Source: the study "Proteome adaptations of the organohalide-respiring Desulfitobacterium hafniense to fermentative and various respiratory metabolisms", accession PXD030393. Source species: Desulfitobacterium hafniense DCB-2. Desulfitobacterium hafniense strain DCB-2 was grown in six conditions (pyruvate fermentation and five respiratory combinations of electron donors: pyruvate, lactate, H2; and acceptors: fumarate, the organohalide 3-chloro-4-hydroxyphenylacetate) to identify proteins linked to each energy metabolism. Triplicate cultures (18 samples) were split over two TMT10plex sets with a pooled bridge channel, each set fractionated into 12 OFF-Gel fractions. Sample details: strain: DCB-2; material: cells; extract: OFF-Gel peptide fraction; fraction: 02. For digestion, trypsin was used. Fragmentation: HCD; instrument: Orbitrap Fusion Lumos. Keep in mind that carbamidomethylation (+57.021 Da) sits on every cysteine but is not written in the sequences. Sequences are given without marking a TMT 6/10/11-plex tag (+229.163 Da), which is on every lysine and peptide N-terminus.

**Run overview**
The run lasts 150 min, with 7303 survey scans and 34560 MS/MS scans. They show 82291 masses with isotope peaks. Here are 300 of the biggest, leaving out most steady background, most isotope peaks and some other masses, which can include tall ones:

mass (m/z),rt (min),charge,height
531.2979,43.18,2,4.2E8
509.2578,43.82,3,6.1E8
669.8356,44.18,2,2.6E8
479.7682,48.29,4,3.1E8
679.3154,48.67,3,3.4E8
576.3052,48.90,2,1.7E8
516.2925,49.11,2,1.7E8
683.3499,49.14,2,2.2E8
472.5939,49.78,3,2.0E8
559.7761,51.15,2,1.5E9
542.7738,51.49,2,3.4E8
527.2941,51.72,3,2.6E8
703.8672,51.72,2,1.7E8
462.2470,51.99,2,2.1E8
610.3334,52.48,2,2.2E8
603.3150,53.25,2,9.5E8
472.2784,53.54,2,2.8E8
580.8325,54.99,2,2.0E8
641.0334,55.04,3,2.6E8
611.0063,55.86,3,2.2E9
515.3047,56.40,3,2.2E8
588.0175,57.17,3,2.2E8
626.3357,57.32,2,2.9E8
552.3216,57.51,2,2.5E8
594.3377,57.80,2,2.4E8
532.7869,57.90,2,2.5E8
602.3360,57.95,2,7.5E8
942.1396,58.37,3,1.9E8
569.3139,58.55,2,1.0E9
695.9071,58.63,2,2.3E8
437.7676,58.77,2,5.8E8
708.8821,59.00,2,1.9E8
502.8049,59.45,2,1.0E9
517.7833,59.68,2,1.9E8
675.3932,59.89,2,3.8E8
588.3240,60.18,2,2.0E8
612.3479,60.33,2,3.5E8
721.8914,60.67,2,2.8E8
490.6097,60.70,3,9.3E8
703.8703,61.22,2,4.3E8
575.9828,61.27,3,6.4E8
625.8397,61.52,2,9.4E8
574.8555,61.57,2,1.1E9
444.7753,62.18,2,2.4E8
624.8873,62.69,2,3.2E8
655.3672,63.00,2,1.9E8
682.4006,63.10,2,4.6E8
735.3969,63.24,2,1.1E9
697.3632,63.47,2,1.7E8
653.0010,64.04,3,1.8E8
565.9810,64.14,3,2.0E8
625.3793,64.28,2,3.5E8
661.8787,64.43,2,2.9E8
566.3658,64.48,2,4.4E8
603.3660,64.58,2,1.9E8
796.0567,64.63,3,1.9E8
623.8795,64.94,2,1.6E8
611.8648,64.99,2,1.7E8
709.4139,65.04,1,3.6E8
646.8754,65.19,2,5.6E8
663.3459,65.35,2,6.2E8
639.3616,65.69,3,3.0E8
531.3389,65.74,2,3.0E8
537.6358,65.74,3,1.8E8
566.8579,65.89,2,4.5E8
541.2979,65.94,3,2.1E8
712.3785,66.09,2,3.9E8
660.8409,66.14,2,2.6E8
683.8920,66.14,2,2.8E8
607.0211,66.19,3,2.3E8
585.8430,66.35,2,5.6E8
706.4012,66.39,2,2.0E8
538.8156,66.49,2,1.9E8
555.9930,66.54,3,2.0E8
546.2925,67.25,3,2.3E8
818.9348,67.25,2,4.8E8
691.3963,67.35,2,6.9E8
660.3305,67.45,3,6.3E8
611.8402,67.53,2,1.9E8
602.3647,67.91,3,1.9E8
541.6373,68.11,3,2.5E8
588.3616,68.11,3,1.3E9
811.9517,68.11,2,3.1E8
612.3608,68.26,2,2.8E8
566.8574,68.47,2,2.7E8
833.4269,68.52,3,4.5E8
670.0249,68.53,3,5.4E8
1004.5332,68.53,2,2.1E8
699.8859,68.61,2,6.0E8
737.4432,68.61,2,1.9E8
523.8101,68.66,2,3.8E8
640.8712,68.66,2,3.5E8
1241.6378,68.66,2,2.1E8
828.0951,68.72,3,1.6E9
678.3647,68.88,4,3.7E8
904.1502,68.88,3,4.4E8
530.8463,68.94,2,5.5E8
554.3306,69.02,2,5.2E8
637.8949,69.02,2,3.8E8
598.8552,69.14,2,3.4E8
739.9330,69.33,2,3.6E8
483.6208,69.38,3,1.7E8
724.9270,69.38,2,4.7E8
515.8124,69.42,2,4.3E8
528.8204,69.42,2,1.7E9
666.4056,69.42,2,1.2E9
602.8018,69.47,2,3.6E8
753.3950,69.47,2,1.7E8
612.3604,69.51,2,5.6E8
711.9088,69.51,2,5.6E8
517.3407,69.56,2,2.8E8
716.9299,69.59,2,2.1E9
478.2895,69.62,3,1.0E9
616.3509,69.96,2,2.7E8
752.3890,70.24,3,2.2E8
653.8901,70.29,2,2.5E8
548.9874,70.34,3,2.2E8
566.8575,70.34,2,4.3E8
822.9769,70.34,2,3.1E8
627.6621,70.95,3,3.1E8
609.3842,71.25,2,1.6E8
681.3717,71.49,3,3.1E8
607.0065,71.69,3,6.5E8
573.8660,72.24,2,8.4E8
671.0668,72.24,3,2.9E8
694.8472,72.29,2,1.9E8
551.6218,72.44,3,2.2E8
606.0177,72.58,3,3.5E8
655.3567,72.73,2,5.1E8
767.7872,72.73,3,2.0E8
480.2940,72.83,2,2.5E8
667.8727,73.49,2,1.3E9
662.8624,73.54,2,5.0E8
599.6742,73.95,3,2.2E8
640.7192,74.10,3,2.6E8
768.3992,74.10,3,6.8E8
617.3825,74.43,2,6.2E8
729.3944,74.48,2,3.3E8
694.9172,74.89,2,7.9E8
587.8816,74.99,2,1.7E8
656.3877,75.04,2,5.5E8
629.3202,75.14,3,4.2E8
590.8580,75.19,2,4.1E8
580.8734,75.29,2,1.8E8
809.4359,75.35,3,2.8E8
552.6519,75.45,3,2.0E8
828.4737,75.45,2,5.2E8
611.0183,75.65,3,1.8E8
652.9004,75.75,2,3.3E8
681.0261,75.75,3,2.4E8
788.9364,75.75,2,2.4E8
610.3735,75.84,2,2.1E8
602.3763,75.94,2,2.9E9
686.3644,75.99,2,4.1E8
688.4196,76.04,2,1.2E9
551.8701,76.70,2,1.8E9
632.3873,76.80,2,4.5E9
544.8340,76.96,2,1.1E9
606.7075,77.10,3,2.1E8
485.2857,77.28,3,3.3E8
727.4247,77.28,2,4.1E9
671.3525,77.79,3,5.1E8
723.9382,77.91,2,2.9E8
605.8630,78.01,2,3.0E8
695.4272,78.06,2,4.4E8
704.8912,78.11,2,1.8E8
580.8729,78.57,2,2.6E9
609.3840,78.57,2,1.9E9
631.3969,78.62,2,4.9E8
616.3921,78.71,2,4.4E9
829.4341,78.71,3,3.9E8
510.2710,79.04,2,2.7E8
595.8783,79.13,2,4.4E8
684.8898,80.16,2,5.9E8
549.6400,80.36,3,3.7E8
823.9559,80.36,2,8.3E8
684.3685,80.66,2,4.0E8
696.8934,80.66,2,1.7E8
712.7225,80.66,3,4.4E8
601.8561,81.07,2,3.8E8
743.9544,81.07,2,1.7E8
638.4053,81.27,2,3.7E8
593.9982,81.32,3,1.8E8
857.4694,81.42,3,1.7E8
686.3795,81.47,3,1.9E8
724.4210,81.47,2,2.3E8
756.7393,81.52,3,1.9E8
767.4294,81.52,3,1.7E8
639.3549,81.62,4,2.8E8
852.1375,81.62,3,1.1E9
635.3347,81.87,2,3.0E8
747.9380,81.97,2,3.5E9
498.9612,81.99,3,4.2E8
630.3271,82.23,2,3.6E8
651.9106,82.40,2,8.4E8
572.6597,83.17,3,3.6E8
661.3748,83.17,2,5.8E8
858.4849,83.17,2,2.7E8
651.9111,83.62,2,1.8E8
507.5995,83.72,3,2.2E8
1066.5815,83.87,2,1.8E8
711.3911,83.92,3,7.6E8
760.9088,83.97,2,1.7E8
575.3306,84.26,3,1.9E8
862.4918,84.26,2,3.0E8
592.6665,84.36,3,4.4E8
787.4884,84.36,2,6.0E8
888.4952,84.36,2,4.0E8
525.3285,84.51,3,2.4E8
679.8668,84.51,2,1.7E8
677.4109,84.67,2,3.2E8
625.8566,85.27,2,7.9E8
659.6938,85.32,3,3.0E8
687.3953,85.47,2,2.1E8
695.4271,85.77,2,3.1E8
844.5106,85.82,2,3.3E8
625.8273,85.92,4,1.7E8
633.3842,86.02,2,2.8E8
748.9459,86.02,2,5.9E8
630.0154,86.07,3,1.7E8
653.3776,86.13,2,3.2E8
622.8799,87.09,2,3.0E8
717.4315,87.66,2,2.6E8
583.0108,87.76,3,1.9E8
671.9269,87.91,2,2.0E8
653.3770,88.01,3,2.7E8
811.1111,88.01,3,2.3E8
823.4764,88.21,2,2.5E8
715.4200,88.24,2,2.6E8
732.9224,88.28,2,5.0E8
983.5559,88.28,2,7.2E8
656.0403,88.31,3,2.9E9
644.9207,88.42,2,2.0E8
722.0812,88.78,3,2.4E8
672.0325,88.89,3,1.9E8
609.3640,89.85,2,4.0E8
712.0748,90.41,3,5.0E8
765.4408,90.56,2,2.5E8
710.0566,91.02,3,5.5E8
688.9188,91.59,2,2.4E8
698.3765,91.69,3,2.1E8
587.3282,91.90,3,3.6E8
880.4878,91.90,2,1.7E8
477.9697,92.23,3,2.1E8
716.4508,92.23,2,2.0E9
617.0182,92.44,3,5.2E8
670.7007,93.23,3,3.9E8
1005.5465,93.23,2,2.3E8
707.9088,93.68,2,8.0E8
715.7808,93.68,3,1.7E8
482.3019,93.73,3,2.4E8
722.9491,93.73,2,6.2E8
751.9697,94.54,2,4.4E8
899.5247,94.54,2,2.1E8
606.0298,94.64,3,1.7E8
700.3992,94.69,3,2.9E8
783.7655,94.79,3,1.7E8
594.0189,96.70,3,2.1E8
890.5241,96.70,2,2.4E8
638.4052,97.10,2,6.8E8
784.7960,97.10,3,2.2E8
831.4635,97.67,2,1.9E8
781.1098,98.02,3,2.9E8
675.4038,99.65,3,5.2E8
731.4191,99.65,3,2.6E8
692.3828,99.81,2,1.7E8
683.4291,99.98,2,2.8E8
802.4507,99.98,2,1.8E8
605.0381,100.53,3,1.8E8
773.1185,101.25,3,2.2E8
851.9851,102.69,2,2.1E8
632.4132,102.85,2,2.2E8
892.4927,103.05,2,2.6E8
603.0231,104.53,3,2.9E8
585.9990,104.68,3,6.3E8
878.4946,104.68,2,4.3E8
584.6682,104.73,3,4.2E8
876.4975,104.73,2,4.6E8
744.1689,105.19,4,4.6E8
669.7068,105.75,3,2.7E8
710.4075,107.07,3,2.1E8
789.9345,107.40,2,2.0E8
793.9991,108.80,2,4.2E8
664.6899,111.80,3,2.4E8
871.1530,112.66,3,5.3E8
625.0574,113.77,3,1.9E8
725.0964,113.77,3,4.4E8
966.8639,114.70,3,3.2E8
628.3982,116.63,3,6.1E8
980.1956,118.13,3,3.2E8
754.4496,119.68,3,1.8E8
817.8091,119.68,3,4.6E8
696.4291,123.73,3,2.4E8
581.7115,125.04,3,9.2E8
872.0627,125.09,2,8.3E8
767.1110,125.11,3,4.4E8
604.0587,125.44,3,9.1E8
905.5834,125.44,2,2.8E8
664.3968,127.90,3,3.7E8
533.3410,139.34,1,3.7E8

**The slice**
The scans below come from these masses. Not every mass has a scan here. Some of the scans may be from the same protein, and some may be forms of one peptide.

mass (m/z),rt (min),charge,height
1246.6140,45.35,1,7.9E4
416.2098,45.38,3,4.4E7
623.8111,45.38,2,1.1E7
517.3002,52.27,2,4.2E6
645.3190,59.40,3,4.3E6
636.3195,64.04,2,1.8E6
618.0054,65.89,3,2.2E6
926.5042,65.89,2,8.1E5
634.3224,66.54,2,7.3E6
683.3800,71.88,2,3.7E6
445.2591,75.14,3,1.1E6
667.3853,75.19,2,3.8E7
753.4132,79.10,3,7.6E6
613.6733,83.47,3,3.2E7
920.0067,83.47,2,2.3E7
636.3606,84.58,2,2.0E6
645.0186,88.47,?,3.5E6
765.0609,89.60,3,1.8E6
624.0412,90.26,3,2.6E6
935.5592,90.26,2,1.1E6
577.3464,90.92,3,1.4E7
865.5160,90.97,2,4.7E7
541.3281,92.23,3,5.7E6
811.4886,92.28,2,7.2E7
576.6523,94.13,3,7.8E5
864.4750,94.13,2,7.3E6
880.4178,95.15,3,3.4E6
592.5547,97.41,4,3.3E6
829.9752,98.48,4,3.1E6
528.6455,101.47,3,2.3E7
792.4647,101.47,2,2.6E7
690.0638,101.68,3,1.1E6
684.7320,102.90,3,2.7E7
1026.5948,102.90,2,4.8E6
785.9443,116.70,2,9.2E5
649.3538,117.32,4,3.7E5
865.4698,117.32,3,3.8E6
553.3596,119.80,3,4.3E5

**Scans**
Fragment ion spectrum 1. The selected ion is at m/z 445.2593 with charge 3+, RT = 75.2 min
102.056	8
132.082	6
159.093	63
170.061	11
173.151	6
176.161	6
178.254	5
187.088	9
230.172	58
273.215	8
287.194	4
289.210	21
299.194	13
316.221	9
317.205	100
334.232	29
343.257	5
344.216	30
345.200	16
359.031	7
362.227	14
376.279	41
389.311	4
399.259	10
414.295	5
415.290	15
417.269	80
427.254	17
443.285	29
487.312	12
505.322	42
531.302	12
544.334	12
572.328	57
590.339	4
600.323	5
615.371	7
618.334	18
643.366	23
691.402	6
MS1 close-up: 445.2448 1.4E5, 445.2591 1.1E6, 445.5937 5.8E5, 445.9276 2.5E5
Matched peaks: 102.056 = imm E; 159.093 = imm W; 230.172 = whole tag; 316.221 = a1; 344.216 = b1; 376.279 = y1; 415.290 = a2; 443.285 = b2; 487.312 = y2-H2O; 505.322 = y2; 544.334 = a3; 572.328 = b3; 615.371 = a4; 643.366 = b4; 691.402 = y3
Candidate: NVEAWEK
Confidence: 99%
Source protein: Leucine--tRNA ligase (leuS, B8FUR3)

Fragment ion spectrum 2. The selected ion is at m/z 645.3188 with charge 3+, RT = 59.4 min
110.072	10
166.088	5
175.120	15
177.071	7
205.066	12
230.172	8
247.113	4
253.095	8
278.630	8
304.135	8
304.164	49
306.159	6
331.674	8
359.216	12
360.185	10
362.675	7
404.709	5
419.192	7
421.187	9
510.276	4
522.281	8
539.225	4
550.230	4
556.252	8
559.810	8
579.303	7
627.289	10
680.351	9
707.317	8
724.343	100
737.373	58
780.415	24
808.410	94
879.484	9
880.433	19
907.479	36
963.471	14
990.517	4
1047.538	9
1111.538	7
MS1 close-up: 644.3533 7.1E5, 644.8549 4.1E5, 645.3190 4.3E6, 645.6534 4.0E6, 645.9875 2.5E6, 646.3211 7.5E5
Matched peaks: 110.072 = imm H; 175.120 = y1; 177.071 = int. M(+15.99)G-CO; 205.066 = int. M(+15.99)G; 230.172 = whole tag; 247.113 = int. VM(+15.99); 253.095 = int. HD; 278.630 = y4^2; 304.135 = int. VM(+15.99)G; 304.164 = y2; 306.159 = int. PAH; 359.216 = b1; 362.675 = y6^2; 419.192 = y3; 421.187 = int. PAHD; 522.281 = b2; 539.225 = y4-NH3; 550.230 = int. PAHDE; 556.252 = y4; 579.303 = b3; 627.289 = y5; 680.351 = b4; 707.317 = y6-NH3; 724.343 = y6; 737.373 = b5; 780.415 = a6; 808.410 = b6; 879.484 = a7; 880.433 = y8; 907.479 = b7; 963.471 = y9-CH4SO; 990.517 = b8-CH4SO; 1047.538 = b9-CH4SO; 1111.538 = b9
Candidate: EYGTGAVM(+15.99)GVPAHDER
Confidence: 99%
Source protein: Leucine--tRNA ligase (leuS, B8FUR3)

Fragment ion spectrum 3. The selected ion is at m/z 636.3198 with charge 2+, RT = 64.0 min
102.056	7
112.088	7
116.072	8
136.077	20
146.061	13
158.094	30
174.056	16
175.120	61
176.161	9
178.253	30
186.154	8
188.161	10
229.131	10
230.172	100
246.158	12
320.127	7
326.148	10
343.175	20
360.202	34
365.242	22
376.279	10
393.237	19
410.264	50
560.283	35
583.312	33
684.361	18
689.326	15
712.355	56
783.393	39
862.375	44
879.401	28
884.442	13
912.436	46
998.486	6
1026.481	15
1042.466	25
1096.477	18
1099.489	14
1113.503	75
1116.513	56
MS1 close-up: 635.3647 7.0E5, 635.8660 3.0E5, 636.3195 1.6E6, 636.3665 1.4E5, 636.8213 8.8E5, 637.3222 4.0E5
Matched peaks: 102.056 = imm E; 112.088 = imm R-NH3; 136.077 = imm Y; 158.094 = y1-NH3; 175.120 = y1; 229.131 = y2-NH3; 230.172 = whole tag; 246.158 = y2; 320.127 = int. W(+3.99)E; 343.175 = y3-NH3; 360.202 = y3; 365.242 = a1; 393.237 = b1; 560.283 = y5; 583.312 = b2; 684.361 = a3; 689.326 = y6; 712.355 = b3; 783.393 = b4; 862.375 = y7-NH3; 879.401 = y7; 884.442 = a5; 912.436 = b5; 998.486 = a6; 1026.481 = b6
Candidate: YW(+3.99)EAENAR
Confidence: 90%
Source protein: DUF3893 domain-containing protein (Dhaf_0647, B8FVS6)

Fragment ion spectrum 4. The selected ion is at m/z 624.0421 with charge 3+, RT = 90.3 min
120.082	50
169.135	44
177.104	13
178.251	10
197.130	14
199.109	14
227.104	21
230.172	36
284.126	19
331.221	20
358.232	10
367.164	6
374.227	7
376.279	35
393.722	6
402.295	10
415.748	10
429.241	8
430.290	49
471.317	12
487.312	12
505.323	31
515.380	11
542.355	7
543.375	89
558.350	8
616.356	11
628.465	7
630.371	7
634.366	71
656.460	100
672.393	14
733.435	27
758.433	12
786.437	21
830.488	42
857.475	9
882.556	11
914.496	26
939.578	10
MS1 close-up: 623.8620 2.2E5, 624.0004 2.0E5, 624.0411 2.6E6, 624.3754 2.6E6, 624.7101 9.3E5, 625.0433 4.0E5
Matched peaks: 169.135 = int. PV-CO; 197.130 = int. PV; 199.109 = int. TP; 227.104 = int. PE; 230.172 = whole tag; 284.126 = int. PEG; 331.221 = b1; 376.279 = y1; 402.295 = a2; 415.748 = y5^2; 430.290 = b2; 487.312 = y2-H2O; 505.323 = y2; 515.380 = a3; 543.375 = b3; 616.356 = y3-H2O; 628.465 = a4; 634.366 = y3; 656.460 = b4; 733.435 = y4; 830.488 = y5; 882.556 = b6; 939.578 = b7
Candidate: TVILPEGTPVEEK
Confidence: 99%
Source protein: Leucine--tRNA ligase (leuS, B8FUR3)

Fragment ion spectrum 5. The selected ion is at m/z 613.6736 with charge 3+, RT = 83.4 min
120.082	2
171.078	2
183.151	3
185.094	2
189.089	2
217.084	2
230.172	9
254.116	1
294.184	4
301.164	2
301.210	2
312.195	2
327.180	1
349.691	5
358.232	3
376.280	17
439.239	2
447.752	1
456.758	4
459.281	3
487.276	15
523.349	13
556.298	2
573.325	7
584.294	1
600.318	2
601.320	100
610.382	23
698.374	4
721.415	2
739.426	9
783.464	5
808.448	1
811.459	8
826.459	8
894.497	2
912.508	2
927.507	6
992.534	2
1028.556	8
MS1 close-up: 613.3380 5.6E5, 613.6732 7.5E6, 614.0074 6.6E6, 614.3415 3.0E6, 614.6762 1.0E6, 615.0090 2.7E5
Matched peaks: 120.082 = imm F; 171.078 = int. TS-H2O; 189.089 = int. TS; 217.084 = int. SE; 230.172 = whole tag; 294.184 = int. PLT-H2O; 301.210 = b1; 312.195 = int. PLT; 358.232 = b2; 376.280 = y1; 459.281 = a3; 487.276 = b3; 523.349 = y2; 573.325 = a4; 584.294 = b4-NH3; 601.320 = b4; 610.382 = y3; 698.374 = b5; 721.415 = y4-H2O; 739.426 = y4; 783.464 = a6; 808.448 = y5-H2O; 811.459 = b6; 826.459 = y5; 894.497 = b7-H2O; 912.508 = b7; 927.507 = y6; 1028.556 = y7
Candidate: AGENPLTTSESFK
Confidence: 99%
Source protein: Leucine--tRNA ligase (leuS, B8FUR3)

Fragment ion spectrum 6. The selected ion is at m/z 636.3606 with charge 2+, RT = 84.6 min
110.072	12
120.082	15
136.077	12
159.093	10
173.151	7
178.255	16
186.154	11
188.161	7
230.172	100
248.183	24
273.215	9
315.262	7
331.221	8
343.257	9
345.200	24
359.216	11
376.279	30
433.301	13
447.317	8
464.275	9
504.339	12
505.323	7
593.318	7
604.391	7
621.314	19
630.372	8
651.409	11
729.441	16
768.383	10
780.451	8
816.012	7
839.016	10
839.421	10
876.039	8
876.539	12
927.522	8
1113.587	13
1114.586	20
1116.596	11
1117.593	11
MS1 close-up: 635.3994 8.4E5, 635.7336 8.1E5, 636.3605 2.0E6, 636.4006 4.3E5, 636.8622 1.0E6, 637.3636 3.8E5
Matched peaks: 120.082 = imm F; 230.172 = whole tag; 345.200 = b1; 376.279 = y1; 433.301 = y2; 464.275 = a2; 504.339 = y3; 593.318 = a3; 621.314 = b3; 651.409 = y4; 768.383 = b4; 780.451 = y5; 839.421 = b5; 927.522 = y6
Candidate: DFEFAGK
Confidence: 99%
Source protein: Leucine--tRNA ligase (leuS, B8FUR3)

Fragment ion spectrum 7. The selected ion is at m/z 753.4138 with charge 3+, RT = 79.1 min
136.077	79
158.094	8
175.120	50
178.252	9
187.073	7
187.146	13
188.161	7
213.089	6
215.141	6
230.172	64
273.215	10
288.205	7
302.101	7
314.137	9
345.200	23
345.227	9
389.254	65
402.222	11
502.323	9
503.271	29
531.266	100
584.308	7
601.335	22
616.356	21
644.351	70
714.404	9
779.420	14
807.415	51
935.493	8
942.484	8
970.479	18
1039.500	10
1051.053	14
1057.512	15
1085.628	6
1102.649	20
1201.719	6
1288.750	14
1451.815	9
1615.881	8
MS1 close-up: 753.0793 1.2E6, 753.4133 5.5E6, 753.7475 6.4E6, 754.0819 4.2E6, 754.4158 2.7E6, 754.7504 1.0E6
Matched peaks: 136.077 = imm Y; 158.094 = y1-NH3; 175.120 = y1; 187.073 = int. GE; 187.146 = int. TI-CO; 213.089 = int. PD; 215.141 = int. TI; 230.172 = whole tag; 288.205 = y2; 314.137 = int. PDT; 345.200 = b1; 389.254 = y3; 402.222 = b2; 502.323 = int. GSK; 503.271 = a3; 531.266 = b3; 584.308 = y5-NH3; 601.335 = y5; 616.356 = a4; 644.351 = b4; 779.420 = a5; 807.415 = b5; 935.493 = b13^2; 942.484 = a6; 970.479 = b6; 1039.500 = b7-H2O; 1057.512 = b7; 1085.628 = y8-NH3; 1102.649 = y8; 1201.719 = y9; 1288.750 = y10; 1451.815 = y11
Candidate: DGEIYYSVGSKPDTIR
Confidence: 99%
Source protein: DUF3893 domain-containing protein (Dhaf_0647, B8FVS6)

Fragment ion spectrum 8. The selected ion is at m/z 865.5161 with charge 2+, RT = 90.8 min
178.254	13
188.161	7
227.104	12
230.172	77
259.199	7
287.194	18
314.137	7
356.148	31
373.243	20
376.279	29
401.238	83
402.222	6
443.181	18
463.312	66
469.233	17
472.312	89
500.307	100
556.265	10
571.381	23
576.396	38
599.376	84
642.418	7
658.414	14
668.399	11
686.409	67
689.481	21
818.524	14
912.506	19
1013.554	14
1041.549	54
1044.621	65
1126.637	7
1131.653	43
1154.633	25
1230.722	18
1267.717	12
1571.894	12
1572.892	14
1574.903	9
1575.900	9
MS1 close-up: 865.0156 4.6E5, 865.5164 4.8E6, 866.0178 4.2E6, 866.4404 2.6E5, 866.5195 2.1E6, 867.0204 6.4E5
Matched peaks: 227.104 = int. PE; 230.172 = whole tag; 259.199 = a1; 287.194 = b1; 314.137 = int. SPE; 356.148 = int. PEE; 373.243 = a2; 376.279 = y1; 401.238 = b2; 443.181 = int. SPEE; 463.312 = y2; 469.233 = int. PEEI; 472.312 = a3; 500.307 = b3; 571.381 = a4; 576.396 = y3; 599.376 = b4; 658.414 = a5; 668.399 = b5-H2O; 686.409 = b5; 689.481 = y4; 818.524 = y5; 912.506 = b7; 1013.554 = a8; 1041.549 = b8; 1044.621 = y7; 1126.637 = a9; 1131.653 = y8; 1154.633 = b9; 1230.722 = y9; 1267.717 = b10
Candidate: GNVVSPEEIISK
Confidence: 99%
Source protein: Leucine--tRNA ligase (leuS, B8FUR3)

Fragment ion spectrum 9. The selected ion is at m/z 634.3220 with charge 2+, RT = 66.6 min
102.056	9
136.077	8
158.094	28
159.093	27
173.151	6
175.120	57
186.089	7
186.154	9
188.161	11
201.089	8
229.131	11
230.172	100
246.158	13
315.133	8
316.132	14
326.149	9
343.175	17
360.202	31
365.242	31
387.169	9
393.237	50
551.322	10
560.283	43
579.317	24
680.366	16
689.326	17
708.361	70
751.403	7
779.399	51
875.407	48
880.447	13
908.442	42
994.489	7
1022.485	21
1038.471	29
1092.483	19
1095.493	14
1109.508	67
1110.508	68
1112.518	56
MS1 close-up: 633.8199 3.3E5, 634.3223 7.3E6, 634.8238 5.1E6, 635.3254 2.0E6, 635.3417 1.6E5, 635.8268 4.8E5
Relative to scan 3, the neutral mass is about 4.00 Da lighter. Shared peaks include that scan's b1, y1, y2, y3, y5 and y6. Moved by the same mass: that scan's b2 to 579.317, b3 to 708.361, b4 to 779.399, b5 to 908.442, b6 to 1022.485.
Matched peaks: 102.056 = imm E; 136.077 = imm Y; 158.094 = y1-NH3; 159.093 = imm W; 175.120 = y1; 186.089 = int. NA; 201.089 = int. EA; 229.131 = y2-NH3; 230.172 = whole tag; 246.158 = y2; 315.133 = int. AEN; 316.132 = int. WE; 343.175 = y3-NH3; 360.202 = y3; 365.242 = a1; 387.169 = int. WEA; 393.237 = b1; 551.322 = a2; 560.283 = y5; 579.317 = b2; 680.366 = a3; 689.326 = y6; 708.361 = b3; 751.403 = a4; 779.399 = b4; 875.407 = y7; 880.447 = a5; 908.442 = b5; 994.489 = a6; 1022.485 = b6
Candidate: YWEAENAR
Confidence: 99%
Source protein: DUF3893 domain-containing protein (Dhaf_0647, B8FVS6)

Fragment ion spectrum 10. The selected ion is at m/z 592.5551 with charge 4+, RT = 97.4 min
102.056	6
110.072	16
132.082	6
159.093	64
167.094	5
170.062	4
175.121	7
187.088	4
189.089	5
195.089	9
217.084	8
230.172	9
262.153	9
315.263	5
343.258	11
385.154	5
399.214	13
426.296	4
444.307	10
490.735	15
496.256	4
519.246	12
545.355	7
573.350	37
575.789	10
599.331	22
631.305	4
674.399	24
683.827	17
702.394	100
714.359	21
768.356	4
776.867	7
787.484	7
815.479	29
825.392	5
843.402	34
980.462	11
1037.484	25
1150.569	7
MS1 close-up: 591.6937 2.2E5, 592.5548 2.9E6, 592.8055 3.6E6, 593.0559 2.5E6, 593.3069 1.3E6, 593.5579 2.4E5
Matched peaks: 102.056 = imm E; 110.072 = imm H; 159.093 = imm W; 167.094 = int. GH-CO; 175.121 = y1; 189.089 = int. SE-CO; 195.089 = int. GH; 217.084 = int. SE; 230.172 = whole tag; 262.153 = y2; 315.263 = a1; 343.258 = b1; 399.214 = y3; 426.296 = b2-H2O; 444.307 = b2; 490.735 = y8^2; 519.246 = y9^2; 545.355 = a3; 573.350 = b3; 575.789 = y10^2; 599.331 = y5; 631.305 = y11-H2O^2; 674.399 = a4; 683.827 = y12^2; 702.394 = b4; 714.359 = y6; 768.356 = y13-NH3^2; 776.867 = y13^2; 787.484 = a5; 815.479 = b5; 825.392 = y7-H2O; 843.402 = y7; 980.462 = y8; 1037.484 = y9; 1150.569 = y10
Candidate: ITEEIWSELGHEDSIHSR
Confidence: 99%
Source protein: Leucine--tRNA ligase (leuS, B8FUR3)

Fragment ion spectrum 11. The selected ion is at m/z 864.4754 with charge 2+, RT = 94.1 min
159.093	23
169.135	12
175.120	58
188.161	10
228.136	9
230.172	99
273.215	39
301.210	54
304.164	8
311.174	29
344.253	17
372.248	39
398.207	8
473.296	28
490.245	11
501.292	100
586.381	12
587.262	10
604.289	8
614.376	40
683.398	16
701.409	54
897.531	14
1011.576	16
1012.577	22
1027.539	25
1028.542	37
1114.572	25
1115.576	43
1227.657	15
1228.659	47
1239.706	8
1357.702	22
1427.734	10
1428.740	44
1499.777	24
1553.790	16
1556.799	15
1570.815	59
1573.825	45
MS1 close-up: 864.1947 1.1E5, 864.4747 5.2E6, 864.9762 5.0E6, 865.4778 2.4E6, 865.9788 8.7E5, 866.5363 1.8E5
Matched peaks: 159.093 = imm W; 175.120 = y1; 228.136 = int. NL; 230.172 = whole tag; 273.215 = a1; 301.210 = b1; 304.164 = y2; 311.174 = int. PVN; 344.253 = a2; 372.248 = b2; 398.207 = int. SPVN; 473.296 = a3; 490.245 = y3; 501.292 = b3; 586.381 = a4; 587.262 = y4-NH3; 604.289 = y4; 614.376 = b4; 683.398 = b5-H2O; 701.409 = b5; 897.531 = b7; 1011.576 = b8; 1027.539 = y8; 1114.572 = y9; 1227.657 = y10; 1427.734 = y12
Candidate: AAEISPVNLNWER
Confidence: 99%
Source protein: DUF3893 domain-containing protein (Dhaf_0647, B8FVS6)

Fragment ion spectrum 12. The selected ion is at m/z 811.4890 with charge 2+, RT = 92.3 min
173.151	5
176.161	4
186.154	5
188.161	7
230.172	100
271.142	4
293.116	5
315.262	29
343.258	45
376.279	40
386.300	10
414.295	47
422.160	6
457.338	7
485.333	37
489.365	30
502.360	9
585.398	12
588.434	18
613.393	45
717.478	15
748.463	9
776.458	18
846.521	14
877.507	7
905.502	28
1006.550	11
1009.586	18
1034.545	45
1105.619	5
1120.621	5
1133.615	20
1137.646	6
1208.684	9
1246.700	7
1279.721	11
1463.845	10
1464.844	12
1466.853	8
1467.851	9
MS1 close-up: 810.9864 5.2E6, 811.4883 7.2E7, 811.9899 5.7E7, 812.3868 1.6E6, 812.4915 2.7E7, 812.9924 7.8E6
Matched peaks: 230.172 = whole tag; 271.142 = int. AAQ; 293.116 = int. YE; 315.262 = a1; 343.258 = b1; 376.279 = y1; 386.300 = a2; 414.295 = b2; 422.160 = int. YEE; 457.338 = a3; 485.333 = b3; 489.365 = y2; 585.398 = a4; 588.434 = y3; 613.393 = b4; 717.478 = y4; 748.463 = a5; 776.458 = b5; 846.521 = y5; 877.507 = a6; 905.502 = b6; 1006.550 = a7; 1009.586 = y6; 1034.545 = b7; 1105.619 = a8; 1120.621 = y7-NH3; 1133.615 = b8; 1137.646 = y7; 1208.684 = y8; 1246.700 = b9; 1279.721 = y9
Candidate: LAAQYEEVLK
Confidence: 99%
Source protein: Leucine--tRNA ligase (leuS, B8FUR3)

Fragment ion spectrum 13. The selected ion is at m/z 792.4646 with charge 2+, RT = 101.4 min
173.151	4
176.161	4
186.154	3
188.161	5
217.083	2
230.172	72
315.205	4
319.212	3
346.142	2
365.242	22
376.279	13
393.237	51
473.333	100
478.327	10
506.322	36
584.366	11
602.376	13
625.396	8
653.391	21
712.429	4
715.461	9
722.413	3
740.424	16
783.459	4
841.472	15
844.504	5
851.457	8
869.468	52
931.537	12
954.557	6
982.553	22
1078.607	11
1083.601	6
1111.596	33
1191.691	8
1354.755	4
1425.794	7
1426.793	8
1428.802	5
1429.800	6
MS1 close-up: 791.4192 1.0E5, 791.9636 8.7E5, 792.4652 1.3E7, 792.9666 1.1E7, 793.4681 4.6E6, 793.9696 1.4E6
Matched peaks: 217.083 = int. SE; 230.172 = whole tag; 365.242 = a1; 376.279 = y1; 393.237 = b1; 473.333 = y2; 478.327 = a2; 506.322 = b2; 584.366 = y3-H2O; 602.376 = y3; 625.396 = a3; 653.391 = b3; 712.429 = a4; 715.461 = y4; 722.413 = b4-H2O; 740.424 = b4; 783.459 = parent-H2O^2; 841.472 = a5; 844.504 = y5; 851.457 = b5-H2O; 869.468 = b5; 931.537 = y6; 954.557 = a6; 982.553 = b6; 1078.607 = y7; 1083.601 = a7; 1111.596 = b7; 1191.691 = y8
Candidate: YLFSEIEPK
Confidence: 99%
Source protein: Leucine--tRNA ligase (leuS, B8FUR3)

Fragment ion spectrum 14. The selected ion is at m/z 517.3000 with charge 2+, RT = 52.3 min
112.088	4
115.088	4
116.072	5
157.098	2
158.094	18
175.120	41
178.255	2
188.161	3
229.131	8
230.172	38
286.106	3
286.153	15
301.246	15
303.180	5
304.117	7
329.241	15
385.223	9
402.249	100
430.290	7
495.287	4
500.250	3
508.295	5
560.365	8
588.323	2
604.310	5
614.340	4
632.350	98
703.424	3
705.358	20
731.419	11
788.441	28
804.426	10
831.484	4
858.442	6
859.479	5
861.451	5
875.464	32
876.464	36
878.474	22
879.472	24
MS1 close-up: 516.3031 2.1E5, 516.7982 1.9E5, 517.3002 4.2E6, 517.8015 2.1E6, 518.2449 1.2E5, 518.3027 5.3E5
Matched peaks: 112.088 = imm R-NH3; 157.098 = int. VG; 158.094 = y1-NH3; 175.120 = y1; 229.131 = y2-NH3; 230.172 = whole tag; 286.106 = int. TSD-H2O; 286.153 = y3-NH3; 301.246 = a1; 303.180 = y3; 304.117 = int. TSD; 329.241 = b1; 385.223 = y4-NH3; 402.249 = y4; 430.290 = b2; 500.250 = y5-NH3; 508.295 = parent-H2O^2; 604.310 = y6; 614.340 = b4-H2O; 632.350 = b4; 703.424 = a5; 705.358 = y7; 731.419 = b5; 788.441 = b6; 831.484 = a7; 859.479 = b7
Candidate: VTSDVGAR
Confidence: 99%
Source protein: Leucine--tRNA ligase (leuS, B8FUR3)

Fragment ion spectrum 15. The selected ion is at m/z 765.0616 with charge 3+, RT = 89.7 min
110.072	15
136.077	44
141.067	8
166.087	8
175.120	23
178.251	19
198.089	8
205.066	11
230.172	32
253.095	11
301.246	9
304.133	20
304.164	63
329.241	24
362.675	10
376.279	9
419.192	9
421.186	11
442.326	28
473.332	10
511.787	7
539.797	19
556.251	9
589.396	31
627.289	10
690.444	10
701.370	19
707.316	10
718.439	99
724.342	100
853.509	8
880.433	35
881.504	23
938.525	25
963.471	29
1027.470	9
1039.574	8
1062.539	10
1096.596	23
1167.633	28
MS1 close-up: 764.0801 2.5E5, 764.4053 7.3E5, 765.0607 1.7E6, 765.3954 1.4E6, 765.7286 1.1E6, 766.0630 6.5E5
Compared with scan 2, the neutral mass is about 359.23 Da heavier. Recurring here: scan 2's y1, y2, y3, y4, y5, y6, y6^2 and y8. Moved by the same mass: that scan's b1 to 718.439 (b4 here), b2 to 881.504 (b5 here), b3 to 938.525 (b6 here), b4 to 1039.574 (b7 here), b5 to 1096.596 (b8 here).
Matched peaks: 110.072 = imm H; 136.077 = imm Y; 175.120 = y1; 205.066 = int. M(+15.99)G; 230.172 = whole tag; 253.095 = int. HD; 301.246 = a1; 304.133 = int. VM(+15.99)G; 304.164 = y2; 329.241 = b1; 362.675 = y6^2; 419.192 = y3; 421.186 = int. PAHD; 442.326 = b2; 556.251 = y4; 589.396 = b3; 627.289 = y5; 690.444 = a4; 707.316 = y6-NH3; 718.439 = b4; 724.342 = y6; 853.509 = a5; 880.433 = y8; 881.504 = b5; 938.525 = b6; 963.471 = y9-CH4SO; 1027.470 = y9; 1039.574 = b7; 1062.539 = y10-CH4SO; 1096.596 = b8; 1167.633 = b9
Candidate: VLFEYGTGAVM(+15.99)GVPAHDER
Confidence: 99%
Source protein: Leucine--tRNA ligase (leuS, B8FUR3)

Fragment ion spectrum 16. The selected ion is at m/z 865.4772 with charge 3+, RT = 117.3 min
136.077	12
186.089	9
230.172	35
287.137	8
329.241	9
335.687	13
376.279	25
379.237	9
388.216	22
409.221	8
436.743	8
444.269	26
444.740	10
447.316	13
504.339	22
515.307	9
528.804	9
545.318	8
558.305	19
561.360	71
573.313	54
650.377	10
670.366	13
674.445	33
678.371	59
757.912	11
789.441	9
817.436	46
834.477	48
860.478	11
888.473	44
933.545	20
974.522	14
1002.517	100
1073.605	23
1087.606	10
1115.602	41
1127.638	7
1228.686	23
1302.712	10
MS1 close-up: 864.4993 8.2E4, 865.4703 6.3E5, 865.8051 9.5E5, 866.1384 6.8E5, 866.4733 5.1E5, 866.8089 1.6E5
Matched peaks: 186.089 = int. AN; 230.172 = whole tag; 287.137 = int. TQG; 329.241 = b1; 376.279 = y1; 444.269 = b2; 447.316 = y2; 504.339 = y3; 545.318 = a3; 561.360 = y4; 573.313 = b3; 670.366 = b4; 674.445 = y5; 789.441 = a5; 817.436 = b5; 834.477 = y6; 860.478 = a6; 888.473 = b6; 933.545 = y7; 974.522 = a7; 1002.517 = b7; 1073.605 = y9-CH4SO; 1087.606 = a8; 1115.602 = b8; 1228.686 = b9; 1302.712 = y11-CH4SO
Candidate: VDEPFANLLTQGM(+15.99)VCLGGAK
Confidence: 90%
Source protein: Leucine--tRNA ligase (leuS, B8FUR3)

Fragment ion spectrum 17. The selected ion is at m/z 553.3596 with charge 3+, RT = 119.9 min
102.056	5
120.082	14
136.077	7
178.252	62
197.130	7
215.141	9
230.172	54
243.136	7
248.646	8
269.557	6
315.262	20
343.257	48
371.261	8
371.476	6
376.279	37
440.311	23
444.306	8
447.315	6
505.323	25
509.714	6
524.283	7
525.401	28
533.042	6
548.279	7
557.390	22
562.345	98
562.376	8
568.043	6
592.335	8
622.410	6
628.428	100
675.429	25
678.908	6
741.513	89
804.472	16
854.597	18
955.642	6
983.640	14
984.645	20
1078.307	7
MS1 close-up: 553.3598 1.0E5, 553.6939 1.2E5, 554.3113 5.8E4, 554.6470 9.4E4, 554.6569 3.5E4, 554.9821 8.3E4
Matched peaks: 102.056 = imm E; 197.130 = int. TL-H2O; 215.141 = int. TL; 230.172 = whole tag; 243.136 = int. IE; 315.262 = a1; 343.257 = b1; 376.279 = y1; 444.306 = b2; 505.323 = y2; 557.390 = b3; 562.345 = y3; 628.428 = b4; 675.429 = y4; 741.513 = b5; 804.472 = y5; 854.597 = b6; 955.642 = a7; 983.640 = b7
Candidate: LTLALIEIGEK
Confidence: 99%
Source protein: DUF3893 domain-containing protein (Dhaf_0647, B8FVS6)

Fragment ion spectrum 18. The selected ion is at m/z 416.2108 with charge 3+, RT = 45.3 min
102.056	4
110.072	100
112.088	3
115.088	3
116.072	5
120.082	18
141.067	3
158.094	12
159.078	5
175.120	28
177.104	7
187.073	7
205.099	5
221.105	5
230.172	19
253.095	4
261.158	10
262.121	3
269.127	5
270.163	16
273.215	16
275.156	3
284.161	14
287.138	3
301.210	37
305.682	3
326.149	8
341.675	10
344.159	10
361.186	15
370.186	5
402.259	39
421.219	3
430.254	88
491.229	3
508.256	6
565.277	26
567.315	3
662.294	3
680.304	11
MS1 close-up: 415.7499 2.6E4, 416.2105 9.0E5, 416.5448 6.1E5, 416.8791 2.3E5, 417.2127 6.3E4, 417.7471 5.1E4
Matched peaks: 102.056 = imm E; 110.072 = imm H; 112.088 = imm R-NH3; 120.082 = imm F; 158.094 = y1-NH3; 159.078 = int. GE-CO; 175.120 = y1; 177.104 = int. GF-CO; 187.073 = int. GE; 205.099 = int. GF; 230.172 = whole tag; 253.095 = int. HD; 262.121 = int. GFG; 273.215 = a1; 275.156 = b3-H2O^2; 284.161 = b3^2; 287.138 = y2-NH3; 301.210 = b1; 341.675 = b4^2; 344.159 = y3-NH3; 361.186 = y3; 370.186 = b5^2; 402.259 = a2; 430.254 = b2; 491.229 = y4-NH3; 508.256 = y4; 565.277 = y5; 567.315 = b3; 662.294 = y6-H2O; 680.304 = y6
Candidate: AEHDGFGER
Confidence: 99%
Source protein: Leucine--tRNA ligase (leuS, B8FUR3)

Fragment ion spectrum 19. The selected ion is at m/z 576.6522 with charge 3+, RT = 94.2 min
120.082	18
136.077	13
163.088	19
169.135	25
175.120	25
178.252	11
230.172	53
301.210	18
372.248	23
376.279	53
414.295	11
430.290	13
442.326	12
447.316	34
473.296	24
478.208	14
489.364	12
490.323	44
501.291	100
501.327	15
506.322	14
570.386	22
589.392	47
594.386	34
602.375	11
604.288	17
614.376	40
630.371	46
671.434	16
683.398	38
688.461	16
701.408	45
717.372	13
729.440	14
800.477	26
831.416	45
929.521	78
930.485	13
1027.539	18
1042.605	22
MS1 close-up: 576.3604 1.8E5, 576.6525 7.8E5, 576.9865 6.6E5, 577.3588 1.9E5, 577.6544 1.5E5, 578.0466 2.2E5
The same neutral mass as scan 11, at another charge and at about the same time. Recurring here: that scan's b1, b2, b3, b4, b5, y1, y4 and y8.
Matched peaks: 175.120 = y1; 230.172 = whole tag; 301.210 = b1; 372.248 = b2; 473.296 = a3; 501.291 = b3; 604.288 = y4; 614.376 = b4; 683.398 = b5-H2O; 701.408 = b5; 717.372 = y5; 831.416 = y6; 930.485 = y7; 1027.539 = y8
Candidate: AAEISPVNLNWER
Confidence: 99%
Source protein: DUF3893 domain-containing protein (Dhaf_0647, B8FVS6)

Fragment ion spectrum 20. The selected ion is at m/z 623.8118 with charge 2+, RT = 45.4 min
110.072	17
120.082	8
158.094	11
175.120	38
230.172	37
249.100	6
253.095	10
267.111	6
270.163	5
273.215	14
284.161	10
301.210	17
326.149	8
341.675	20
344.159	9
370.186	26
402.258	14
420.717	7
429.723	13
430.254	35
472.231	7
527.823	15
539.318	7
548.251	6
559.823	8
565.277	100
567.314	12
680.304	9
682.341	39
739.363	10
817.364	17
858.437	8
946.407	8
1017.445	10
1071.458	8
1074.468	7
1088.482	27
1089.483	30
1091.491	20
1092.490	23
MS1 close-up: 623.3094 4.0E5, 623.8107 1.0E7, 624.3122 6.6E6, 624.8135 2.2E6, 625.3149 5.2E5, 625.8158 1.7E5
Same neutral mass as scan 18, at another charge and at about the same time. The peaks in common include scan 18's b1, b2, b3, b4^2, b5^2, y1, y5 and y6.
Matched peaks: 110.072 = imm H; 120.082 = imm F; 158.094 = y1-NH3; 175.120 = y1; 230.172 = whole tag; 249.100 = int. EH-H2O; 253.095 = int. HD; 267.111 = int. EH; 273.215 = a1; 301.210 = b1; 341.675 = b4^2; 344.159 = y3-NH3; 370.186 = b5^2; 402.258 = a2; 430.254 = b2; 472.231 = b7^2; 539.318 = a3; 548.251 = y5-NH3; 565.277 = y5; 567.314 = b3; 680.304 = y6; 682.341 = b4; 739.363 = b5; 817.364 = y7; 946.407 = y8
Candidate: AEHDGFGER
Confidence: 99%
Source protein: Leucine--tRNA ligase (leuS, B8FUR3)

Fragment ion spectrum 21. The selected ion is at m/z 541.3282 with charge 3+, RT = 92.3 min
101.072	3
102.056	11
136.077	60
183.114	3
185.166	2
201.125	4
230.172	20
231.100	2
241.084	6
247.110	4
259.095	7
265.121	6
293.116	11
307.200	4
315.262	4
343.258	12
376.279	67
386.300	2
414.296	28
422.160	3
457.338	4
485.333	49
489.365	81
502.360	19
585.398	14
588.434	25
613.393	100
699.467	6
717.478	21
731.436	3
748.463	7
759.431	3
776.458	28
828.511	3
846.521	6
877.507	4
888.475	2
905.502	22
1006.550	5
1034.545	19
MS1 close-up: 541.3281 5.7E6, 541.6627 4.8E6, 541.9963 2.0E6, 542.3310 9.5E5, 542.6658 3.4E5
Same neutral mass as scan 12, at another charge and at about the same time. Shared peaks include scan 12's b5, b6, b7, y1, y2, y3, y4 and y5.
Matched peaks: 101.072 = imm Q; 102.056 = imm E; 136.077 = imm Y; 230.172 = whole tag; 231.100 = int. EE-CO; 241.084 = int. EE-H2O; 259.095 = int. EE; 265.121 = int. YE-CO; 293.116 = int. YE; 315.262 = a1; 343.258 = b1; 376.279 = y1; 386.300 = a2; 414.296 = b2; 422.160 = int. YEE; 457.338 = a3; 485.333 = b3; 489.365 = y2; 585.398 = a4; 588.434 = y3; 613.393 = b4; 699.467 = y4-H2O; 717.478 = y4; 748.463 = a5; 759.431 = b5-NH3; 776.458 = b5; 828.511 = y5-H2O; 846.521 = y5; 877.507 = a6; 888.475 = b6-NH3; 905.502 = b6; 1006.550 = a7; 1034.545 = b7
Candidate: LAAQYEEVLK
Confidence: 99%
Source protein: Leucine--tRNA ligase (leuS, B8FUR3)

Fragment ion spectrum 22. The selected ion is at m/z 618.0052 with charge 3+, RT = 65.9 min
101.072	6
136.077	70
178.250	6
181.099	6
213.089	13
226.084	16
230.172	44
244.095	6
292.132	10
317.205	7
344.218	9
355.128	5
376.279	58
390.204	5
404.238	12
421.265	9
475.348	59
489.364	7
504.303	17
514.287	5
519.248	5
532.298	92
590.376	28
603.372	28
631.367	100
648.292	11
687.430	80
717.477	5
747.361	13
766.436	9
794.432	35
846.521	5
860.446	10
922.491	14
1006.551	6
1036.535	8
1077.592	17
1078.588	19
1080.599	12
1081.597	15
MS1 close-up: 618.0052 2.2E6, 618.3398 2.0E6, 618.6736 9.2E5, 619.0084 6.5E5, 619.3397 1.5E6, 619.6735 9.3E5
Matched peaks: 101.072 = imm Q; 136.077 = imm Y; 213.089 = int. PD; 226.084 = int. NE-H2O; 230.172 = whole tag; 244.095 = int. NE; 292.132 = int. YQ; 317.205 = b1; 344.218 = y4^2; 376.279 = y1; 404.238 = b2; 475.348 = y2; 504.303 = a3; 514.287 = b3-H2O; 532.298 = b3; 590.376 = y3; 603.372 = a4; 631.367 = b4; 687.430 = y4; 766.436 = a5; 794.432 = b5; 922.491 = b6; 1036.535 = b7
Candidate: SSQVYQNEPDVK
Confidence: 99%
Source protein: DUF3893 domain-containing protein (Dhaf_0647, B8FVS6)

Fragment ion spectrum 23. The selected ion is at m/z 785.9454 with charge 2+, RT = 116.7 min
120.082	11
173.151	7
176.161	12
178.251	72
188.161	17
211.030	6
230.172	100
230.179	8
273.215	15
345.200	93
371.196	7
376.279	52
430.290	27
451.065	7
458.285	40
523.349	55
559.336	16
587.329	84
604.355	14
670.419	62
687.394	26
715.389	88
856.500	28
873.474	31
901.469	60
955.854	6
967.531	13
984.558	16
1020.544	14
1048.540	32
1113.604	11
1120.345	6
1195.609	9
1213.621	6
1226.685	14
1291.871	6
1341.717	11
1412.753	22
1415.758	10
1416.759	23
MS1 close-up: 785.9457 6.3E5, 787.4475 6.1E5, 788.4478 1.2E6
Matched peaks: 120.082 = imm F; 230.172 = whole tag; 345.200 = b1; 371.196 = int. LEQ; 376.279 = y1; 430.290 = a2; 458.285 = b2; 523.349 = y2; 559.336 = a3; 587.329 = b3; 670.419 = y3; 687.394 = a4; 715.389 = b4; 856.500 = y4; 873.474 = a5; 901.469 = b5; 967.531 = y5-NH3; 984.558 = y5; 1020.544 = a6; 1048.540 = b6; 1113.604 = y6; 1195.609 = b7; 1226.685 = y7
Candidate: DLEQWFFK
Confidence: 99%
Source protein: Leucine--tRNA ligase (leuS, B8FUR3)

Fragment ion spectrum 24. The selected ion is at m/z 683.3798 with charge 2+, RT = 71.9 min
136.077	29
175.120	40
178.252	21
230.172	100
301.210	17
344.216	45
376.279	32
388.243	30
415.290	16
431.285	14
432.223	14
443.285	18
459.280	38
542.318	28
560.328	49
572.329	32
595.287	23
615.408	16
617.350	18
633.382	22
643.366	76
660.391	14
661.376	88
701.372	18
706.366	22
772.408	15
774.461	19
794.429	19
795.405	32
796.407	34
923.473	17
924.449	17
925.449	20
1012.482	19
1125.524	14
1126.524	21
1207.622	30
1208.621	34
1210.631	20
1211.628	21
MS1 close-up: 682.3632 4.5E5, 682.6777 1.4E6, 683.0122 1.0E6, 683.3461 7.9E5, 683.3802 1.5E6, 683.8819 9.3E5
Relative to scan 1, this peptide measures about 31.99 Da heavier. Recurring here: that scan's b1, b2, b3, b4 and y1.
Matched peaks: 230.172 = whole tag; 344.216 = b1; 376.279 = y1; 415.290 = a2; 443.285 = b2; 572.329 = b3; 643.366 = b4; 706.366 = y3-NH3; 794.429 = y4; 923.473 = y5
Candidate: NVEAW(+31.99)EK
Confidence: 90%
Source protein: Leucine--tRNA ligase (leuS, B8FUR3)

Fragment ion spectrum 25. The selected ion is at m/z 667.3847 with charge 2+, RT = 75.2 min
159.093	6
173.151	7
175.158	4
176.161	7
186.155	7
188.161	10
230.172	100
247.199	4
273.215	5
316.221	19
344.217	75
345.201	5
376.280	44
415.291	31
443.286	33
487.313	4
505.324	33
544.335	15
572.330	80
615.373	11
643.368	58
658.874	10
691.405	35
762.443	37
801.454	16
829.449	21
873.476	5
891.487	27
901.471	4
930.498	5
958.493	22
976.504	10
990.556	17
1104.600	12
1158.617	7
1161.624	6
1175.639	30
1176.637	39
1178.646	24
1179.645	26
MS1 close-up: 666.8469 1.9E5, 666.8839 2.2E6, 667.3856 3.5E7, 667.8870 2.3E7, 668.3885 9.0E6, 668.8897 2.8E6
Same neutral mass as scan 1, in a different charge state and at about the same time. The peaks in common include that scan's b1, b2, b3, b4, y1, y2 and y3.
Matched peaks: 159.093 = imm W; 230.172 = whole tag; 316.221 = a1; 344.217 = b1; 376.280 = y1; 415.291 = a2; 443.286 = b2; 487.313 = y2-H2O; 505.324 = y2; 544.335 = a3; 572.330 = b3; 615.373 = a4; 643.368 = b4; 658.874 = parent-NH3^2; 691.405 = y3; 762.443 = y4; 801.454 = a5; 829.449 = b5; 873.476 = y5-H2O; 891.487 = y5; 930.498 = a6; 958.493 = b6; 990.556 = y6
Candidate: NVEAWEK
Confidence: 99%
Source protein: Leucine--tRNA ligase (leuS, B8FUR3)

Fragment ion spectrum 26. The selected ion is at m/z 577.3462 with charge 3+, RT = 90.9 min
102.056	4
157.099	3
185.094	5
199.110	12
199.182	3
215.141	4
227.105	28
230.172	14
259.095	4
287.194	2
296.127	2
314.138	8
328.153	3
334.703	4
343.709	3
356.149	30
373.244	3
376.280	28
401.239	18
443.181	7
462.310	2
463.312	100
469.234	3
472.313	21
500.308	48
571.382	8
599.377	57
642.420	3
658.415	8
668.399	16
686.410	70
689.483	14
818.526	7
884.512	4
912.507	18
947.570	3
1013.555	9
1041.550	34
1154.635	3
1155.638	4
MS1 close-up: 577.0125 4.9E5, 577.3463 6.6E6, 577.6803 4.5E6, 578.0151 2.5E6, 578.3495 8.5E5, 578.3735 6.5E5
The same neutral mass as scan 8, in a different charge state and at about the same time. Shared peaks include scan 8's b5, b7, b8, b9, y1, y2, y4 and y5.
Matched peaks: 102.056 = imm E; 157.099 = int. SP-CO; 185.094 = int. SP; 199.110 = int. PE-CO; 227.105 = int. PE; 230.172 = whole tag; 259.095 = int. EE; 287.194 = b1; 296.127 = int. SPE-H2O; 314.138 = int. SPE; 356.149 = int. PEE; 373.244 = a2; 376.280 = y1; 401.239 = b2; 443.181 = int. SPEE; 463.312 = y2; 469.234 = int. PEEI; 472.313 = a3; 500.308 = b3; 571.382 = a4; 599.377 = b4; 658.415 = a5; 668.399 = b5-H2O; 686.410 = b5; 689.483 = y4; 818.526 = y5; 884.512 = a7; 912.507 = b7; 947.570 = y6; 1013.555 = a8; 1041.550 = b8; 1154.635 = b9; 1155.638 = b9 isotope
Candidate: GNVVSPEEIISK
Confidence: 99%
Source protein: Leucine--tRNA ligase (leuS, B8FUR3)

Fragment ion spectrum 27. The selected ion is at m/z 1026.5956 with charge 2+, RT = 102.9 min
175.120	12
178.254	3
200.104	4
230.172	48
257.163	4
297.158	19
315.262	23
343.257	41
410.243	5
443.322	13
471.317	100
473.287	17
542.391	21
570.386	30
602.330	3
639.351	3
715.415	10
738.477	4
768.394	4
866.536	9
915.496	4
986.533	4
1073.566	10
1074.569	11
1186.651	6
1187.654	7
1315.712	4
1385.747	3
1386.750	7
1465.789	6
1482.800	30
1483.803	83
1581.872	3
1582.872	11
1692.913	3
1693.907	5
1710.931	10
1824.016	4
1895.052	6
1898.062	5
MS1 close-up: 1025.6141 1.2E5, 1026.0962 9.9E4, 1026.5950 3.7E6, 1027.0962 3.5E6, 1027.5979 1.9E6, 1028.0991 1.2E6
Matched peaks: 175.120 = y1; 200.104 = int. AQ; 230.172 = whole tag; 257.163 = y2-NH3; 297.158 = int. PAQ; 315.262 = a1; 343.257 = b1; 410.243 = int. PAQI; 443.322 = a2; 471.317 = b2; 473.287 = y4; 542.391 = a3; 570.386 = b3; 602.330 = y5; 715.415 = y6; 738.477 = b5; 866.536 = b6; 915.496 = y8; 986.533 = y9; 1073.566 = y10; 1074.569 = y10 isotope; 1186.651 = y11; 1187.654 = y11 isotope; 1385.747 = y13; 1482.800 = y14; 1581.872 = y15; 1692.913 = y16-NH3; 1693.907 = y16-NH3 isotope
Candidate: IQVPAQISAAELEAQVR
Confidence: 99%
Source protein: Leucine--tRNA ligase (leuS, B8FUR3)

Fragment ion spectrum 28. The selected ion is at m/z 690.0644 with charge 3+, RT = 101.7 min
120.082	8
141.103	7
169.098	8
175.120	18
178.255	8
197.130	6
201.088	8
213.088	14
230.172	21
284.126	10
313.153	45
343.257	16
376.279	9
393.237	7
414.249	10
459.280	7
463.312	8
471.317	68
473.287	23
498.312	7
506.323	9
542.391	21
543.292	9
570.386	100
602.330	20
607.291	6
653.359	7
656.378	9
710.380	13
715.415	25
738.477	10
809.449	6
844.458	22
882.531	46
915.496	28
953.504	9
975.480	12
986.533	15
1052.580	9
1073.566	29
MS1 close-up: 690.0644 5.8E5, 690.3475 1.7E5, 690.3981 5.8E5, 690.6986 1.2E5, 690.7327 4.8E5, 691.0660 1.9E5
Matched peaks: 175.120 = y1; 201.088 = int. AE; 230.172 = whole tag; 313.153 = int. P(+15.99)AQ; 343.257 = b1; 471.317 = b2; 473.287 = y4; 542.391 = a3; 570.386 = b3; 602.330 = y5; 715.415 = y6; 844.458 = y7; 882.531 = b6; 915.496 = y8; 986.533 = y9; 1073.566 = y10
Candidate: IQVP(+15.99)AQISAAELEAQVR
Confidence: 45%
Source protein: Leucine--tRNA ligase (leuS, B8FUR3), if the peptide is right

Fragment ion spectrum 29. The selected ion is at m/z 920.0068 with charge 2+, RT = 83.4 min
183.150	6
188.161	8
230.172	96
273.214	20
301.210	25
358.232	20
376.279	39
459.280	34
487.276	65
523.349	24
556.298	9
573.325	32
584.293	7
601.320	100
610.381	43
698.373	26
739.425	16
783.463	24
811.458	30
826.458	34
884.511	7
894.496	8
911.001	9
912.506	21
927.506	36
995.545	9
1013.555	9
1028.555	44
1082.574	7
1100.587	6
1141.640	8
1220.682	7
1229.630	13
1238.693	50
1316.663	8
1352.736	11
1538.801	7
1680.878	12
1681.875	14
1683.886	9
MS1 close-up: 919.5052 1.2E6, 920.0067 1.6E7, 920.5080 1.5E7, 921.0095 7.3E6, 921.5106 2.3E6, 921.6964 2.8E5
The same neutral mass as scan 5, at another charge and at about the same time. Shared peaks include that scan's b7, y1, y2, y3, y4, y5, y6 and y7.
Matched peaks: 230.172 = whole tag; 273.214 = a1; 301.210 = b1; 358.232 = b2; 376.279 = y1; 459.280 = a3; 487.276 = b3; 523.349 = y2; 573.325 = a4; 584.293 = b4-NH3; 601.320 = b4; 610.381 = y3; 698.373 = b5; 739.425 = y4; 783.463 = a6; 811.458 = b6; 826.458 = y5; 884.511 = a7; 894.496 = b7-H2O; 911.001 = parent-H2O^2; 912.506 = b7; 927.506 = y6; 995.545 = b8-H2O; 1013.555 = b8; 1028.555 = y7; 1082.574 = b9-H2O; 1100.587 = b9; 1141.640 = y8; 1220.682 = y9-H2O; 1229.630 = b10; 1238.693 = y9; 1316.663 = b11; 1352.736 = y10; 1538.801 = y12
Candidate: AGENPLTTSESFK
Confidence: 99%
Source protein: Leucine--tRNA ligase (leuS, B8FUR3)

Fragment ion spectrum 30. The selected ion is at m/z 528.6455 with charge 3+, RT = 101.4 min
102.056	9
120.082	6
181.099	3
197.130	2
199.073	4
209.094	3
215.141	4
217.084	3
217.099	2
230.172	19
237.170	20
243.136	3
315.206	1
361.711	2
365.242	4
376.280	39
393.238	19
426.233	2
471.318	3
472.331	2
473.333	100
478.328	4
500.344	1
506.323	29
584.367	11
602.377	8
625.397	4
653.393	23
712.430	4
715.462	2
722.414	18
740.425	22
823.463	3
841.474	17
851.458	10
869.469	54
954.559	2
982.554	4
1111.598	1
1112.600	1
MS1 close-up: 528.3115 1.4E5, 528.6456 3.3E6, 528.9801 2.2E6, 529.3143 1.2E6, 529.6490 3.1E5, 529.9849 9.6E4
The same neutral mass as scan 13, in a different charge state and at about the same time. Shared peaks include scan 13's b4, b5, b6, b7, y1, y2, y3 and y4.
Matched peaks: 102.056 = imm E; 120.082 = imm F; 199.073 = int. SE-H2O; 215.141 = int. EI-CO; 217.084 = int. SE; 230.172 = whole tag; 237.170 = y2^2; 243.136 = int. EI; 365.242 = a1; 376.280 = y1; 393.238 = b1; 473.333 = y2; 478.328 = a2; 506.323 = b2; 584.367 = y3-H2O; 602.377 = y3; 625.397 = a3; 653.393 = b3; 712.430 = a4; 715.462 = y4; 722.414 = b4-H2O; 740.425 = b4; 841.474 = a5; 851.458 = b5-H2O; 869.469 = b5; 954.559 = a6; 982.554 = b6; 1111.598 = b7; 1112.600 = b7 isotope
Candidate: YLFSEIEPK
Confidence: 99%
Source protein: Leucine--tRNA ligase (leuS, B8FUR3)

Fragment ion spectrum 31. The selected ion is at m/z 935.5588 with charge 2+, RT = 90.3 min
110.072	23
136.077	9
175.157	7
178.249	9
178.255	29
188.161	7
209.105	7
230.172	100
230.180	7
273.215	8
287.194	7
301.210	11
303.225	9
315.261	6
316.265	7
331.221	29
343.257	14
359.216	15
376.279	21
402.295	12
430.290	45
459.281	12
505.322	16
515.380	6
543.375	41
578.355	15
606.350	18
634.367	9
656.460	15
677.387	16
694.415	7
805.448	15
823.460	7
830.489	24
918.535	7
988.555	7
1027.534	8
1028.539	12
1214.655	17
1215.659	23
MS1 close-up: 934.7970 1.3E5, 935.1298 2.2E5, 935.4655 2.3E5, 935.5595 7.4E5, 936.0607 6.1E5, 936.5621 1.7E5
Same neutral mass as scan 4, at another charge and at about the same time. Shared peaks include that scan's b1, b2, b3, b4, y1, y2, y3 and y5.
Matched peaks: 230.172 = whole tag; 303.225 = a1; 331.221 = b1; 376.279 = y1; 402.295 = a2; 430.290 = b2; 505.322 = y2; 515.380 = a3; 543.375 = b3; 634.367 = y3; 656.460 = b4; 830.489 = y5; 988.555 = y7; 1214.655 = y9; 1215.659 = y9 isotope
Candidate: TVILPEGTPVEEK
Confidence: 99%
Source protein: Leucine--tRNA ligase (leuS, B8FUR3)

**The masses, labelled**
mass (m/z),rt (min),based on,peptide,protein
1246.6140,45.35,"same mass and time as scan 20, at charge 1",AEHDGFGER,leuS
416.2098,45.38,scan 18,AEHDGFGER,leuS
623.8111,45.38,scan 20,AEHDGFGER,leuS
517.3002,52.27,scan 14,VTSDVGAR,leuS
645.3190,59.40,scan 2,EYGTGAVM(+15.99)GVPAHDER,leuS
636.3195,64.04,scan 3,YW(+3.99)EAENAR,DUF3893 domain-containing protein (B8FVS6)
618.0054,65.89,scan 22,SSQVYQNEPDVK,DUF3893 domain-containing protein (B8FVS6)
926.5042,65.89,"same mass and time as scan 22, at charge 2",SSQVYQNEPDVK,DUF3893 domain-containing protein (B8FVS6)
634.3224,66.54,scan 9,YWEAENAR,DUF3893 domain-containing protein (B8FVS6)
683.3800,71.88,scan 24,NVEAW(+31.99)EK,leuS
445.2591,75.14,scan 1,NVEAWEK,leuS
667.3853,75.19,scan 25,NVEAWEK,leuS
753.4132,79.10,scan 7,DGEIYYSVGSKPDTIR,DUF3893 domain-containing protein (B8FVS6)
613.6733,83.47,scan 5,AGENPLTTSESFK,leuS
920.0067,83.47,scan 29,AGENPLTTSESFK,leuS
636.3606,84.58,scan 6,DFEFAGK,leuS
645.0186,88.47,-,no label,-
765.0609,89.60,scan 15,VLFEYGTGAVM(+15.99)GVPAHDER,leuS
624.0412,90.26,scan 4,TVILPEGTPVEEK,leuS
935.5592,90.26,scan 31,TVILPEGTPVEEK,leuS
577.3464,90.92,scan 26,GNVVSPEEIISK,leuS
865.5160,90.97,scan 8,GNVVSPEEIISK,leuS
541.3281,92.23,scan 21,LAAQYEEVLK,leuS
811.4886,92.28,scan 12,LAAQYEEVLK,leuS
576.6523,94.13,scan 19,AAEISPVNLNWER,DUF3893 domain-containing protein (B8FVS6)
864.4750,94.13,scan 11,AAEISPVNLNWER,DUF3893 domain-containing protein (B8FVS6)
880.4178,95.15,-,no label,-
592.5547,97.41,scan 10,ITEEIWSELGHEDSIHSR,leuS
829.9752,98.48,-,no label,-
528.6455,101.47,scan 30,YLFSEIEPK,leuS
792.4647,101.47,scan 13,YLFSEIEPK,leuS
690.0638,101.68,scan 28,IQVP(+15.99)AQISAAELEAQVR (only a guess),"leuS, if the peptide is right"
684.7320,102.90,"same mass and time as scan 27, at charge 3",IQVPAQISAAELEAQVR,leuS
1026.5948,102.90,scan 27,IQVPAQISAAELEAQVR,leuS
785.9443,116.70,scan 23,DLEQWFFK,leuS
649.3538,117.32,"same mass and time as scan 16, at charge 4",VDEPFANLLTQGM(+15.99)VCLGGAK,leuS
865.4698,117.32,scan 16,VDEPFANLLTQGM(+15.99)VCLGGAK,leuS
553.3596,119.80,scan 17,LTLALIEIGEK,DUF3893 domain-containing protein (B8FVS6)

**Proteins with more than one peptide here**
- Scans 1, 2, 4, 5, 6, 8, 10, 12, 13, 14, 15, 16, 18, 20, 21, 23, 24, 25, 26, 27, 29, 30 and 31: 15 peptides of Leucine--tRNA ligase (leuS, B8FUR3). These scans cover residues 5-13, 187-194, 329-354, 361-373, 398-404, 409-417, 468-480, 564-583, 589-600, 640-649, 679-686, 735-752 and 781-797 of its 827 residues. Scan 28 may belong here too.
- Scans 3, 7, 9, 11, 17, 19 and 22: 5 peptides of DUF3893 domain-containing protein (Dhaf_0647, B8FVS6). These scans cover residues 112-124, 317-328, 468-478, 722-737 and 807-814 of its 854 residues.